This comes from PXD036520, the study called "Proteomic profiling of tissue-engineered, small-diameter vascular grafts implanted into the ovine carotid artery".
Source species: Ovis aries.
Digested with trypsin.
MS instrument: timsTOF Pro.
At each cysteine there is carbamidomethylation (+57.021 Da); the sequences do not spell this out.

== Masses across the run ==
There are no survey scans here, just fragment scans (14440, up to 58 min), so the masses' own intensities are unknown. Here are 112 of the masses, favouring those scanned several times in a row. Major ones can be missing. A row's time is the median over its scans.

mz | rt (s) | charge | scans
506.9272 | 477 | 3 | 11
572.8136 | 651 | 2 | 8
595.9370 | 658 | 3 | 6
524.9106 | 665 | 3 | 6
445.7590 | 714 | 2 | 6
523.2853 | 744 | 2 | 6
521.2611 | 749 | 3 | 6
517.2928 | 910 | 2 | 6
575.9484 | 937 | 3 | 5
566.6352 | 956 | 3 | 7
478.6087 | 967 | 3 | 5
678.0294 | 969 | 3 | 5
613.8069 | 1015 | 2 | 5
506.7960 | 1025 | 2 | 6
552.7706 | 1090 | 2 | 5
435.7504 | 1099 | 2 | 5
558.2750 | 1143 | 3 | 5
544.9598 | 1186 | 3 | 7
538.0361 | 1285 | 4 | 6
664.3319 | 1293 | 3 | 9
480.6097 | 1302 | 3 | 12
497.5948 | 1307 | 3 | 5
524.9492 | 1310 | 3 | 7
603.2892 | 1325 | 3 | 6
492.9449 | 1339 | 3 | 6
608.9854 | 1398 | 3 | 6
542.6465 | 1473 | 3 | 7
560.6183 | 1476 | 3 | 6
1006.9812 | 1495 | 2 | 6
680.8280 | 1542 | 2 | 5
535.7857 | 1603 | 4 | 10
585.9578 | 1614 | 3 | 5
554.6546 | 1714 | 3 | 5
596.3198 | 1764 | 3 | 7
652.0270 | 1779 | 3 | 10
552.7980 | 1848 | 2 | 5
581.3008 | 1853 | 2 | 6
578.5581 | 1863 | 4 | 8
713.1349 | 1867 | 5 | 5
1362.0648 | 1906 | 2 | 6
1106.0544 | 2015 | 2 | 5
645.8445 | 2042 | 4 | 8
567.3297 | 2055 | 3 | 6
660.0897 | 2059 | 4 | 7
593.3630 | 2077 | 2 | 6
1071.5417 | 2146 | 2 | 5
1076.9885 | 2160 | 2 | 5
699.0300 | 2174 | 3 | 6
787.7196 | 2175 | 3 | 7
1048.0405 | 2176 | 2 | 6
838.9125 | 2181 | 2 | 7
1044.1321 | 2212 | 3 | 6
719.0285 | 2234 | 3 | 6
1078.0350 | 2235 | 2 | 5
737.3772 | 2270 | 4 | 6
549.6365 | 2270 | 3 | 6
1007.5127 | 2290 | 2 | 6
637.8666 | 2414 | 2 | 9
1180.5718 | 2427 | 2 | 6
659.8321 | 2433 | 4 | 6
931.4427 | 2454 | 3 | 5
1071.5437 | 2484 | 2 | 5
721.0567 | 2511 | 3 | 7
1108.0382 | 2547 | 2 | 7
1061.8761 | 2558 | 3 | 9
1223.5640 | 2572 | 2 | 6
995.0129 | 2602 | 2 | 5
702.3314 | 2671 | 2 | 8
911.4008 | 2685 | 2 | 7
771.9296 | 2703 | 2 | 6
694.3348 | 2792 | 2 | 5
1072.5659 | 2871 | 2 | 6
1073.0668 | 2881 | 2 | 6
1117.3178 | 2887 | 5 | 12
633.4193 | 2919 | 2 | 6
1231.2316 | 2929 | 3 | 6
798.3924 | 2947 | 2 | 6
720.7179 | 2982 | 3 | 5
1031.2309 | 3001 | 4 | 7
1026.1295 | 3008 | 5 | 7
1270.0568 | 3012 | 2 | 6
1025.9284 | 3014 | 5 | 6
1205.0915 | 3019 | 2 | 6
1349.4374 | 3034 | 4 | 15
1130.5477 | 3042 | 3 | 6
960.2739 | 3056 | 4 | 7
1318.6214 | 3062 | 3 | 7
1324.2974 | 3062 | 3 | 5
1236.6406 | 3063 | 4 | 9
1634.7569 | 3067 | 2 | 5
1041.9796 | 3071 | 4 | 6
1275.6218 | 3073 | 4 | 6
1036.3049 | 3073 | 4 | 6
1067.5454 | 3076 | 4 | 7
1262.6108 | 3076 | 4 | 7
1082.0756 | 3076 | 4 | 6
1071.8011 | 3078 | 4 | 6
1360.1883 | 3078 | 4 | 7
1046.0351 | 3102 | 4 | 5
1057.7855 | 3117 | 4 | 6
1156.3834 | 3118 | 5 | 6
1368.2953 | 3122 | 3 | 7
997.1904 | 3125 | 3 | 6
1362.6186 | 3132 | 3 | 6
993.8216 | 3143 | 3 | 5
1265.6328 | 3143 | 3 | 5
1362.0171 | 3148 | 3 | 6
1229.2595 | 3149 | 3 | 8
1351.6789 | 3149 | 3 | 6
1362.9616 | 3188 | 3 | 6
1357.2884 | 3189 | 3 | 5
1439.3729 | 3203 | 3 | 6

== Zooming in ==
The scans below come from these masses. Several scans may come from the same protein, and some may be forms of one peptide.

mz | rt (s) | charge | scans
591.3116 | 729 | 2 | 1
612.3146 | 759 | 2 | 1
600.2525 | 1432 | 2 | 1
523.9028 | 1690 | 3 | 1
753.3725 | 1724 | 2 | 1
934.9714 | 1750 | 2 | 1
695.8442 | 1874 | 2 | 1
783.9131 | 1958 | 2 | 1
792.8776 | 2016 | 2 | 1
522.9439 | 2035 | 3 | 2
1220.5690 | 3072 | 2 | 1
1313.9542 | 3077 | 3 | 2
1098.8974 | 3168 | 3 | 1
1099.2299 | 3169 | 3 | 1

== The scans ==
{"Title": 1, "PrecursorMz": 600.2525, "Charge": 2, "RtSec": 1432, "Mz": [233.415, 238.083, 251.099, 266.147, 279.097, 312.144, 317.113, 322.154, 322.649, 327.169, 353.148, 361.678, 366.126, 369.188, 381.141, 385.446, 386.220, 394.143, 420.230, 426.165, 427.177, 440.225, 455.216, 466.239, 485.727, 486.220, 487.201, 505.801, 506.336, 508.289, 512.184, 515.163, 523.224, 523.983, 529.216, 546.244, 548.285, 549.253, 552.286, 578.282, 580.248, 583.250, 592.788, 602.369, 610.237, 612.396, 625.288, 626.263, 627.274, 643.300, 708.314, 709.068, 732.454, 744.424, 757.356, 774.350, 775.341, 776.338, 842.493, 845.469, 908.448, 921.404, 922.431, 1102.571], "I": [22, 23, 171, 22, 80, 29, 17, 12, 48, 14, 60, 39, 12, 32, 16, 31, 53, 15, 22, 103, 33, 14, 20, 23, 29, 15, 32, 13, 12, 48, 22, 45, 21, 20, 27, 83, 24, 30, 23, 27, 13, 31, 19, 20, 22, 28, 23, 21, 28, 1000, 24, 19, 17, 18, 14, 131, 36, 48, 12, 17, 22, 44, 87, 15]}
ID: DYFMPCPNR
How sure: almost certain
Alternatives: none
Annotated peaks: a2 (251.10) | b2 (279.10) | y5^2 (322.15) | y3-17 (369.19) | y3 (386.22) | b3 (426.17) | y4-17 (529.22) | y4 (546.24) | y5-17 (626.26) | y5 (643.30) | y6 (774.35) | y7 (921.40)

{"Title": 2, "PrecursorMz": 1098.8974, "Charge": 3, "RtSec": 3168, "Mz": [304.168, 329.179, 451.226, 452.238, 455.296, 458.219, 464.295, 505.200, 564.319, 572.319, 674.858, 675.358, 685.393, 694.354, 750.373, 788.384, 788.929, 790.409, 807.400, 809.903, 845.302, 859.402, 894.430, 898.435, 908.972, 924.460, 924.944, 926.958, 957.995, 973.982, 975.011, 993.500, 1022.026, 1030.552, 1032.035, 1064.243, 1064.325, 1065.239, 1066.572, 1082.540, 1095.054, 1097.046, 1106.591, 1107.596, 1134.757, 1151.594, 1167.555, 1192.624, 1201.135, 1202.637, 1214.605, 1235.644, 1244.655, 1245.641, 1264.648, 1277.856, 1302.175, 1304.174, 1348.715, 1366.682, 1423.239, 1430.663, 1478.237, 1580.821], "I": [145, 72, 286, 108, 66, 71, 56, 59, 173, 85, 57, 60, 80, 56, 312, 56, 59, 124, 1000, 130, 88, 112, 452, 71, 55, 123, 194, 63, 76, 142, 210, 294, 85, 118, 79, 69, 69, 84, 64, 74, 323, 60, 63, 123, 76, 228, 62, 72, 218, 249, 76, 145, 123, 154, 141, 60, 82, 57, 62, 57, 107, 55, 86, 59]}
ID: LVQCVDAFEEKANIVMVLEIVSGGELFER
How sure: highly likely
Alternatives: none
Annotated peaks: y3 (451.23) | y4 (564.32) | y12^2 (674.86) | y5-18 (675.36) | y6 (750.37) | y7 (807.40) | y8 (894.43) | b16^2 (924.46) | b17^2 (973.98) | y9 (993.50) | b18-17^2 (1022.03) | b19^2 (1095.05) | y10 (1106.59) | b20^2 (1151.59) | b21-17^2 (1192.62) | b21^2 (1201.14) | y11 (1235.64) | b22^2 (1244.66) | b23-17^2 (1264.65) | y12 (1348.72)

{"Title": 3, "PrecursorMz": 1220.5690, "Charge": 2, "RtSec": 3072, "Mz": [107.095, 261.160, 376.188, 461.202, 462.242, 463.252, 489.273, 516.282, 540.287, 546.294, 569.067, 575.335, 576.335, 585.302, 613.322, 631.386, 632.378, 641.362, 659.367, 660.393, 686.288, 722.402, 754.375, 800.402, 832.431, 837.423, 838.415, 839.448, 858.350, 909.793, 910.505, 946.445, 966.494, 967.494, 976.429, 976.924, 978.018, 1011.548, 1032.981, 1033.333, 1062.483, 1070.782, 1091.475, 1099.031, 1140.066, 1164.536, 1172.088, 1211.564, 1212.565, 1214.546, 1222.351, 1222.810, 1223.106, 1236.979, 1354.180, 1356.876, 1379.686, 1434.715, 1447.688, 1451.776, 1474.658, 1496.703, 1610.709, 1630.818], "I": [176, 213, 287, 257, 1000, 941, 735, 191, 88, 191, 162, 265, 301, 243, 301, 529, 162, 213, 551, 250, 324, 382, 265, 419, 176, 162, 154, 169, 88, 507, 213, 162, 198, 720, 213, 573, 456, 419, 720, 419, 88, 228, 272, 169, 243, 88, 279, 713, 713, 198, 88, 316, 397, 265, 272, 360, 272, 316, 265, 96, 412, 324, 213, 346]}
ID: IFDLGLGDDDGNLEEDFITWR
How sure: almost certain
Alternatives: none
Annotated peaks: b2 (261.16) | b3 (376.19) | y3 (462.24) | b4 (489.27) | b5 (546.29) | y4 (575.34) | a6 (631.39) | b6-18 (641.36) | b6 (659.37) | y5 (722.40) | y6 (837.42) | b9 (946.45) | y17^2 (976.43) | y18^2 (1032.98) | precursor-18^2 (1211.56) | b12-18 (1214.55) | y11 (1379.69) | b14 (1474.66)

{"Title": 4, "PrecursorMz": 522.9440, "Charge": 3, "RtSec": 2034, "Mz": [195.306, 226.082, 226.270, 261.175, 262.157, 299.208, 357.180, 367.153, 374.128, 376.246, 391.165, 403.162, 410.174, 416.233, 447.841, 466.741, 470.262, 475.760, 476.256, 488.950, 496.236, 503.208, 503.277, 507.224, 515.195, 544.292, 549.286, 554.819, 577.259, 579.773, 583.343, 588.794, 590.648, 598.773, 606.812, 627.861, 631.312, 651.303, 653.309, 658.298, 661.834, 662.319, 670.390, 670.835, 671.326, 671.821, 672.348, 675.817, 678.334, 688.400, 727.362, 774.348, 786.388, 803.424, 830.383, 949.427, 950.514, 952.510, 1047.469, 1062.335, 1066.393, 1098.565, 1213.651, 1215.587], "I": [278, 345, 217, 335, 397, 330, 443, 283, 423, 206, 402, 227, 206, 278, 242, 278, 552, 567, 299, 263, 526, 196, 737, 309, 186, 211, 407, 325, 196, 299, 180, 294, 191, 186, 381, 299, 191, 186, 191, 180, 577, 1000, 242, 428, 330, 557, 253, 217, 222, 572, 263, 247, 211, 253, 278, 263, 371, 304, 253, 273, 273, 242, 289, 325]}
ID: LLQDFFSGKELNR
How sure: highly likely
Alternatives: none
Annotated peaks: int(LQD) (357.18) | int(QDF) (391.17) | int(DFF) (410.17) | b4 (470.26) | y8^2 (475.76) | y9^2 (549.29) | y10^2 (606.81) | y11-18^2 (661.83) | y11-17^2 (662.32) | y11^2 (670.84) | y12^2 (727.36) | y7 (803.42) | y8 (950.51)

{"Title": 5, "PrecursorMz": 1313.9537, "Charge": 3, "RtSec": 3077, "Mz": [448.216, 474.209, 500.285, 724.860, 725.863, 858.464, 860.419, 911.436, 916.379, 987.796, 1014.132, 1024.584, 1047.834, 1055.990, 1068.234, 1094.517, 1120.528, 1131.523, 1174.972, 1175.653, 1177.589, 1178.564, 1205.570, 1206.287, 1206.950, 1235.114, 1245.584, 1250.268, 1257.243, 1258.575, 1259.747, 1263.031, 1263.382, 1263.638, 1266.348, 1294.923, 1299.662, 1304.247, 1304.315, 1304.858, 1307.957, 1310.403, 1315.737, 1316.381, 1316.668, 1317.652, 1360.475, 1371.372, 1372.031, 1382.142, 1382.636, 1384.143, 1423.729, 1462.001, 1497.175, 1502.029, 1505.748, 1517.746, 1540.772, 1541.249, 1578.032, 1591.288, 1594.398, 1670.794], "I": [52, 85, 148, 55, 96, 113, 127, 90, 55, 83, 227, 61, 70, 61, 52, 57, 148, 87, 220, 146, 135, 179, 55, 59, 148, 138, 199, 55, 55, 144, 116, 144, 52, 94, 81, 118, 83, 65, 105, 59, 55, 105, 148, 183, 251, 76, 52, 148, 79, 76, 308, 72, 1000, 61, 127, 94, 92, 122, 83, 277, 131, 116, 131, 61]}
ID: IGYNPDTVAFVPISGWN(deam)GDNMLEPSANMPWFKGWK
How sure: less likely
Alternatives: IGYNPDTVAFVPISGWNGDN(deam)MLEPSANMPWFKGWK - less likely
The doubt is over which residue is modified.
Annotated peaks, assuming the first: b4 (448.22) | y12^2 (724.86) | b8 (860.42) | y15^2 (911.44) | b11 (1177.59) | precursor-18^3 (1307.96) | y24^2 (1382.14)

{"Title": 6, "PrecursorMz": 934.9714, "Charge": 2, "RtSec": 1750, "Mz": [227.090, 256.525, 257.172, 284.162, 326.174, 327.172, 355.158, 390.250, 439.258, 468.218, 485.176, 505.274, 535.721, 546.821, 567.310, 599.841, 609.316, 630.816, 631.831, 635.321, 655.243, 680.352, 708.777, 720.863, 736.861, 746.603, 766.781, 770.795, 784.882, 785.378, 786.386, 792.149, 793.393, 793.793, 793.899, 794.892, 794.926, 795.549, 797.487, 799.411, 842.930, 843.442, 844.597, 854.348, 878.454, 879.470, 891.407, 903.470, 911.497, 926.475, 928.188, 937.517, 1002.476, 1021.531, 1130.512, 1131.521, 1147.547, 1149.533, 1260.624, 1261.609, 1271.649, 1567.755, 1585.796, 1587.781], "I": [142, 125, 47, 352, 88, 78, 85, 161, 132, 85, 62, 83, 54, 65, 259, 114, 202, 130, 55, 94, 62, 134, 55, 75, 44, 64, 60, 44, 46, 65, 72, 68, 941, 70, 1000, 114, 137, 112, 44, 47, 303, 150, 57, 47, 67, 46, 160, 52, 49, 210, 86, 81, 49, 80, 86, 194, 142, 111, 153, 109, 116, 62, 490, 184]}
ID: (ac)-AAVPEVLQQQEEDRSK
How sure: almost certain
Alternatives: none
Annotated peaks: b3 (284.16) | int(VPE) (326.17) | y3 (390.25) | int(PEVL) (439.26) | y4 (505.27) | b6 (609.32) | y10^2 (630.82) | y11^2 (680.35) | y13-17^2 (784.88) | y13-17^2 isotope (785.38) | y13^2 (793.39) | y13^2 isotope (793.90) | y14^2 (842.93) | y15^2 (878.45) | y7 (891.41) | precursor-17^2 (926.48) | y9-17 (1130.51) | y9 (1147.55) | y10 (1260.62) | y13-18 (1567.76) | y13 (1585.80)

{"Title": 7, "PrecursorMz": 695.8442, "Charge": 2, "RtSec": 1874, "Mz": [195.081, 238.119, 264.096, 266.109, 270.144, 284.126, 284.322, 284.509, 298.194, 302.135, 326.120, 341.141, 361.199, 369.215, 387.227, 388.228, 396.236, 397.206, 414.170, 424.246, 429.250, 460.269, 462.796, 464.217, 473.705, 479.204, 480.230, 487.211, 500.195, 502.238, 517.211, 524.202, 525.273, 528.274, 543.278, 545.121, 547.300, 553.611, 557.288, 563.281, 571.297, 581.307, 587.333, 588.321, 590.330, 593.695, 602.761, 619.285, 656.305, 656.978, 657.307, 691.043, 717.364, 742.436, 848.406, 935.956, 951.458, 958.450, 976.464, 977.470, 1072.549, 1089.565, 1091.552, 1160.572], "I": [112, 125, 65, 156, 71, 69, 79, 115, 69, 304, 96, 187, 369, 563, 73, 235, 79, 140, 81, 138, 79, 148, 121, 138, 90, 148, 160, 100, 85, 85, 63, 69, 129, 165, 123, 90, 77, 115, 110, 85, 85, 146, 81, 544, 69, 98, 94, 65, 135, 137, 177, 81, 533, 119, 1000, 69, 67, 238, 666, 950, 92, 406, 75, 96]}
ID: ETALQMEQVWR
How sure: almost certain
Alternatives: none
Annotated peaks: b3-18 (284.13) | b3 (302.14) | y2 (361.20) | b4-18 (397.21) | y3 (460.27) | y7-17^2 (480.23) | int(QMEQ) (517.21) | b5-18 (525.27) | b5 (543.28) | y4-17 (571.30) | y4 (588.32) | b6-18 (656.31) | y5 (717.36) | y6 (848.41) | y7-18 (958.45) | y7 (976.46) | y8 (1089.57) | y9 (1160.57)

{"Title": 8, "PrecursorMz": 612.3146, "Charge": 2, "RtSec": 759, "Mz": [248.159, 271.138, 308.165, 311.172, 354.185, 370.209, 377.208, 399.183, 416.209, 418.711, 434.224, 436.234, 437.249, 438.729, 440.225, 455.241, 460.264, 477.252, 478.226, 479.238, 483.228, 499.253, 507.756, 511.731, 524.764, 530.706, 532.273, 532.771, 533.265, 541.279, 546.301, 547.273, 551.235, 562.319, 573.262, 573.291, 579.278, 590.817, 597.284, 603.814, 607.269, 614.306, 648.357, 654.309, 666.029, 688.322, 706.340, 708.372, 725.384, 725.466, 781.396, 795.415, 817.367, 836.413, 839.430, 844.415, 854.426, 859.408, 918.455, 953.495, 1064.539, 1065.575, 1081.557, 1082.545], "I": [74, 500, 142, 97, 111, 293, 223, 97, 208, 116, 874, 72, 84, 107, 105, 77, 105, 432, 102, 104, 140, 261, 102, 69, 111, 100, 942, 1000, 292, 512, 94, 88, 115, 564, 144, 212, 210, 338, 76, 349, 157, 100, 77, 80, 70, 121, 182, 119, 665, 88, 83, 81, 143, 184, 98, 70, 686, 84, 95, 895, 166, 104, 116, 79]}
ID: (carb)-VQVEYKGETK
How sure: highly likely
Alternatives: none
Annotated peaks: y2 (248.16) | b2 (271.14) | y6-18^2 (354.19) | b3 (370.21) | y3 (377.21) | y4-18 (416.21) | y7-18^2 (418.71) | y4 (434.22) | y8^2 (477.25) | int(EYKG) (478.23) | b4 (499.25) | y9-18^2 (532.27) | y9-17^2 (532.77) | y9^2 (541.28) | y5 (562.32) | precursor-17^2 (603.81) | y6 (725.38) | y7-18 (836.41) | y7 (854.43) | y8 (953.50) | y9-17 (1064.54) | y9 (1081.56)

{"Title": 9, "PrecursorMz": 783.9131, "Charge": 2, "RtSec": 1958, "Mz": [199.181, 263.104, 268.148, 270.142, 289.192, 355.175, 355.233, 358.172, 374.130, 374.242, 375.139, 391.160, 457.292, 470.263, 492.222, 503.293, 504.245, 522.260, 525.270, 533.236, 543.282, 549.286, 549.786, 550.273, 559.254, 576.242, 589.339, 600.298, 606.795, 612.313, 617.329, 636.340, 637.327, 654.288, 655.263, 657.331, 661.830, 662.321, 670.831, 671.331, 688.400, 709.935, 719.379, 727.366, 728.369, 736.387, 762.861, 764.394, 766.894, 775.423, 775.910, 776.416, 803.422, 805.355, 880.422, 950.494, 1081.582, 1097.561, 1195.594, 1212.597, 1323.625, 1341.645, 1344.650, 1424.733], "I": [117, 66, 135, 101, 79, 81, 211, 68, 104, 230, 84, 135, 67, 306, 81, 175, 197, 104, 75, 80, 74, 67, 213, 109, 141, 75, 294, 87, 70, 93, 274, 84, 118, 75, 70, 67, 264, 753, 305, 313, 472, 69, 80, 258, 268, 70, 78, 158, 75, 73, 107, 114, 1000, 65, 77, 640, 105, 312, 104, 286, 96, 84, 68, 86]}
Same neutral mass as scan 4, at another charge. Shared peaks include that scan's b4, y7, y8, y9^2, y11^2 and y12^2.
ID: LLQDFFSGKELNR
How sure: almost certain
Alternatives: none
Annotated peaks: a2 (199.18) | b3 (355.23) | int(QDF) (391.16) | b4 (470.26) | int(LQDF) (504.25) | y9^2 (549.29) | b5-17 (600.30) | y10^2 (606.80) | b5 (617.33) | y11-18^2 (661.83) | y11-17^2 (662.32) | y11^2 (670.83) | y11^2 isotope (671.33) | y12^2 (727.37) | b6 (764.39) | y7 (803.42) | y8 (950.49) | y9 (1097.56) | y10-17 (1195.59) | y10 (1212.60) | y11-17 (1323.63)

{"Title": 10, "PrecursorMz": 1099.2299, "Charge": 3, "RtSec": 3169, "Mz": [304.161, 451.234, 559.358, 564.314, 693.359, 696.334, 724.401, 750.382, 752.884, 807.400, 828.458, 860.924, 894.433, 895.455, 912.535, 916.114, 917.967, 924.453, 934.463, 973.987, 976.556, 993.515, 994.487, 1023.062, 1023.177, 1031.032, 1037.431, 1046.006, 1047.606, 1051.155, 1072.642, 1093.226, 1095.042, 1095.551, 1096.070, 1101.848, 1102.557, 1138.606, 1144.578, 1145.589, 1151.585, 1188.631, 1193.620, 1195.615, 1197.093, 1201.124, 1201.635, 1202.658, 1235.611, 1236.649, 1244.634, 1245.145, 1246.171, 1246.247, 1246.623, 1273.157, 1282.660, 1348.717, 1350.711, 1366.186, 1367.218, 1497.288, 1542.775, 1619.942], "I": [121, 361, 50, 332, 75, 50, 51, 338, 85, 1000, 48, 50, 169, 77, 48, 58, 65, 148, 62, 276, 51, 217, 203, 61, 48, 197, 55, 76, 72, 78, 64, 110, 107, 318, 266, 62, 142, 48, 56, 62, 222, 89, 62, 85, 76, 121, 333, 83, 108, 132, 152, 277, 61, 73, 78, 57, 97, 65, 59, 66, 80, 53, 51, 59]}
ID: LVQCVDAFEEKANIVMVLEIVSGGELFER picked at isotope +1
How sure: highly likely
Alternatives: none
Annotated peaks: y2 (304.16) | y3 (451.23) | y4 (564.31) | y5 (693.36) | y13^2 (724.40) | y6 (750.38) | y7 (807.40) | y8 (894.43) | b16^2 (924.45) | b17^2 (973.99) | y9 (993.52) | precursor-17^3 (1093.23) | b19^2 (1095.04) | b19^2 isotope (1095.55) | b20^2 (1151.59) | b21^2 (1201.12) | b21^2 isotope (1201.64) | y11 (1235.61) | b22^2 (1244.63) | b22^2 isotope (1245.15) | y22-18^2 (1246.17) | y22-17^2 (1246.62) | b23^2 (1273.16) | y12 (1348.72) | b25^2 (1366.19)

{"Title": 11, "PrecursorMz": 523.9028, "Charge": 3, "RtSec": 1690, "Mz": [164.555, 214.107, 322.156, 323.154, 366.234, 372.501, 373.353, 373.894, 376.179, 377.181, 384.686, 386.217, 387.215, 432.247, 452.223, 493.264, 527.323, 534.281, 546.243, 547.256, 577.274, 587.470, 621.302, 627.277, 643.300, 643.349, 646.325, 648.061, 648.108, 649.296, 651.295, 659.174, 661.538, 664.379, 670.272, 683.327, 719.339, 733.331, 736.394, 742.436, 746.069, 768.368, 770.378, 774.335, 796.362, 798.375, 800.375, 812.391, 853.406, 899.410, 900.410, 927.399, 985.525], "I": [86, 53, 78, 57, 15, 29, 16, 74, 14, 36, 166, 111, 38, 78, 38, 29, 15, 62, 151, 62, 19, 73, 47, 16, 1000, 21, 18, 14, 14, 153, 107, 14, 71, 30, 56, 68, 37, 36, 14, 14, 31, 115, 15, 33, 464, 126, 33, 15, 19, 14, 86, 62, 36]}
Relative to scan 1, this peptide measures about 370.20 Da heavier. The peaks in common include scan 1's y3, y4, y5, y5^2 and y6. Shifted by that mass: that scan's b2 to 649.30 (b5 here), b3 to 796.36 (b6 here).
ID: DVRDYFMPCPNR
How sure: highly likely
Alternatives: none
Annotated peaks: y5^2 (322.16) | y3 (386.22) | y4 (546.24) | a5 (621.30) | y5 (643.30) | b5 (649.30) | a6 (768.37) | y6 (774.34) | b6 (796.36) | a7 (899.41) | b7 (927.40)

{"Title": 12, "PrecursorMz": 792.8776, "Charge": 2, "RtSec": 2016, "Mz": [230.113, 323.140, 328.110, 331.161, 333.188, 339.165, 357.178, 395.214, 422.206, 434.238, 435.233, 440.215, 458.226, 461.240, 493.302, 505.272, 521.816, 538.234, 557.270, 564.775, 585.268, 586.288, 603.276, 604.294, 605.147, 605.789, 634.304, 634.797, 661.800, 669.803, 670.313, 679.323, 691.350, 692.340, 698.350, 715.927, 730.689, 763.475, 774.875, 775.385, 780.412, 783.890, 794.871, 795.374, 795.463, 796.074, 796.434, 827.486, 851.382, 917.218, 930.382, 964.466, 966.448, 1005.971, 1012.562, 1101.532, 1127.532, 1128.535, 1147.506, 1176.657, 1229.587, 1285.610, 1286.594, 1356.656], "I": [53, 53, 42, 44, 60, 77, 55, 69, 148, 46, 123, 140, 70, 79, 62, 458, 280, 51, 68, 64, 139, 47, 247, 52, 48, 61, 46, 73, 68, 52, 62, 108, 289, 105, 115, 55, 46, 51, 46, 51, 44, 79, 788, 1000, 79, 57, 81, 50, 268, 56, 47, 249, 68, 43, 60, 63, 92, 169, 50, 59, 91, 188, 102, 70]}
ID: EVAGTYLCWATSAR
How sure: almost certain
Alternatives: none
Annotated peaks: int(AGT) (230.11) | int(ATSA) (331.16) | y3 (333.19) | b4-18 (339.17) | b4 (357.18) | y4 (434.24) | b5-18 (440.22) | b5 (458.23) | y5 (505.27) | int(TYLC) (538.23) | b6-18 (603.28) | y10-18^2 (605.79) | y11-18^2 (634.30) | y11-17^2 (634.80) | y12-17^2 (670.31) | y6 (691.35) | y7 (851.38) | y8 (964.47) | y9 (1127.53) | y11 (1285.61) | y12 (1356.66)

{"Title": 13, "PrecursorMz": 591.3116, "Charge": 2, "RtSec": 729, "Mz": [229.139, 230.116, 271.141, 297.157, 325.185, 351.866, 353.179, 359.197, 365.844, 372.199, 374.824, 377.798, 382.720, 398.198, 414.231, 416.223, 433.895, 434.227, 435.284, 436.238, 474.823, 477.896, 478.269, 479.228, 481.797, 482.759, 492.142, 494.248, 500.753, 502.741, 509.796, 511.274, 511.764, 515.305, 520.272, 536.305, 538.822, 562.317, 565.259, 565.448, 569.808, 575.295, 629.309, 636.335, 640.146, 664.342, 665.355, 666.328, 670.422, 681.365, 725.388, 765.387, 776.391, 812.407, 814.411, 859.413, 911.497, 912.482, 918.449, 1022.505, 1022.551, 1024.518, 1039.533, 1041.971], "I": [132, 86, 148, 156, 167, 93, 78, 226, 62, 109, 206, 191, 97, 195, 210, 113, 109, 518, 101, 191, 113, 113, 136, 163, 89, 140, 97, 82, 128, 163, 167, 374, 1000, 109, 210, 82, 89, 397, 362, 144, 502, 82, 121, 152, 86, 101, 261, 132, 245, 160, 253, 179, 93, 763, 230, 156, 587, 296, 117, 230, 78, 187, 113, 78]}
ID: (carb)-VQVSYKGETK
How sure: highly likely
Alternatives: none
Annotated peaks: b2 (271.14) | b3-17 (353.18) | y3-18 (359.20) | y7-17^2 (398.20) | y4 (434.23) | y9-18^2 (511.27) | y9-17^2 (511.76) | y9^2 (520.27) | y5 (562.32) | y6 (725.39) | y7 (812.41) | y8 (911.50) | y9-17 (1022.51) | y9 (1039.53)

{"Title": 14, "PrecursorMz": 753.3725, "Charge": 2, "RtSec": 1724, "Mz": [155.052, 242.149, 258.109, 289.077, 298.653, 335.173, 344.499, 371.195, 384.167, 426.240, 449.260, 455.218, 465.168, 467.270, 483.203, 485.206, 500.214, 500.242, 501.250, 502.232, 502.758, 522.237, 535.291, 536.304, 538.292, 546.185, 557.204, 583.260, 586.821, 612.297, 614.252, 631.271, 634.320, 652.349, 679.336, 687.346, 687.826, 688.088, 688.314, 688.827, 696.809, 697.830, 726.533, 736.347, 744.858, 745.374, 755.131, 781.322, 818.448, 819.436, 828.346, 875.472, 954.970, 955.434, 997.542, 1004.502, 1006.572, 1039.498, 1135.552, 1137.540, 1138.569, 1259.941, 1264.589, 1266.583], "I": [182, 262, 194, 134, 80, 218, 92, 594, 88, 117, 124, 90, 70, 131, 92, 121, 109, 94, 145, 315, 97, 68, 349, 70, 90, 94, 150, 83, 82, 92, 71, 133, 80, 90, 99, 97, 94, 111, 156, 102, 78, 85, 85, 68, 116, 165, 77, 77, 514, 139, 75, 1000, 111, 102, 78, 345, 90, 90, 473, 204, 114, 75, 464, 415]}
ID: LQEMEGPSVSIMGK
How sure: almost certain
Alternatives: none
Annotated peaks: b2 (242.15) | int(QE) (258.11) | y3 (335.17) | b3 (371.20) | b4-17 (485.21) | b4 (502.23) | y10^2 (502.76) | y5 (535.29) | b5-17 (614.25) | b5 (631.27) | y13-18^2 (687.83) | y13-17^2 (688.31) | precursor-17^2 (744.86) | y8 (818.45) | y9 (875.47) | y10 (1004.50) | y11 (1135.55) | y12 (1264.59)

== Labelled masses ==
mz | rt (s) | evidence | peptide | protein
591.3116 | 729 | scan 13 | (carb)-VQVSYKGETK | HSP70
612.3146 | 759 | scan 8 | (carb)-VQVEYKGETK | CXADR-like membrane protein (A0A835ZSZ7)
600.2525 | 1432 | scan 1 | DYFMPCPNR | HPX
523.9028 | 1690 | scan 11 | DVRDYFMPCPNR | HPX
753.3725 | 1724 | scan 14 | LQEMEGPSVSIMGK | COL14A1
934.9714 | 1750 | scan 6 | (ac)-AAVPEVLQQQEEDRSK | Sorting nexin (A0A6P3TJB7)
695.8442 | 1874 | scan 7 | ETALQMEQVWR | MAN2B1
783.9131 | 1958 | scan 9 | LLQDFFSGKELNR | a variant or close relative of CXADR-like membrane protein (A0A835ZSZ7)
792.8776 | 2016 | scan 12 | EVAGTYLCWATSAR | Intercellular adhesion molecule 1 (A0A836D1L7)
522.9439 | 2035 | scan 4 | LLQDFFSGKELNR | a variant or close relative of CXADR-like membrane protein (A0A835ZSZ7)
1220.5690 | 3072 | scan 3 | IFDLGLGDDDGNLEEDFITWR | POR
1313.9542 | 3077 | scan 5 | IGYNPDTVAFVPISGWN(deam)GDNMLEPSANMPWFKGWK (only a guess) | Eukaryotic translation elongation factor 1 alpha 1 (A0AC11EC21), if the peptide is right
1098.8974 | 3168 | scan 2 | LVQCVDAFEEKANIVMVLEIVSGGELFER | MYLK
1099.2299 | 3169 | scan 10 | LVQCVDAFEEKANIVMVLEIVSGGELFER picked at isotope +1 | MYLK

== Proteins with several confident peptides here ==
- Scans 1 and 11: 2 peptides of Hemopexin (HPX, A0AC11BH07). These scans cover residues 224-235 of its 459 residues.
- Scans 4, 8 and 9: 2 peptides of CXADR-like membrane protein (JEQ12_006026, A0A835ZSZ7) or of its close relatives.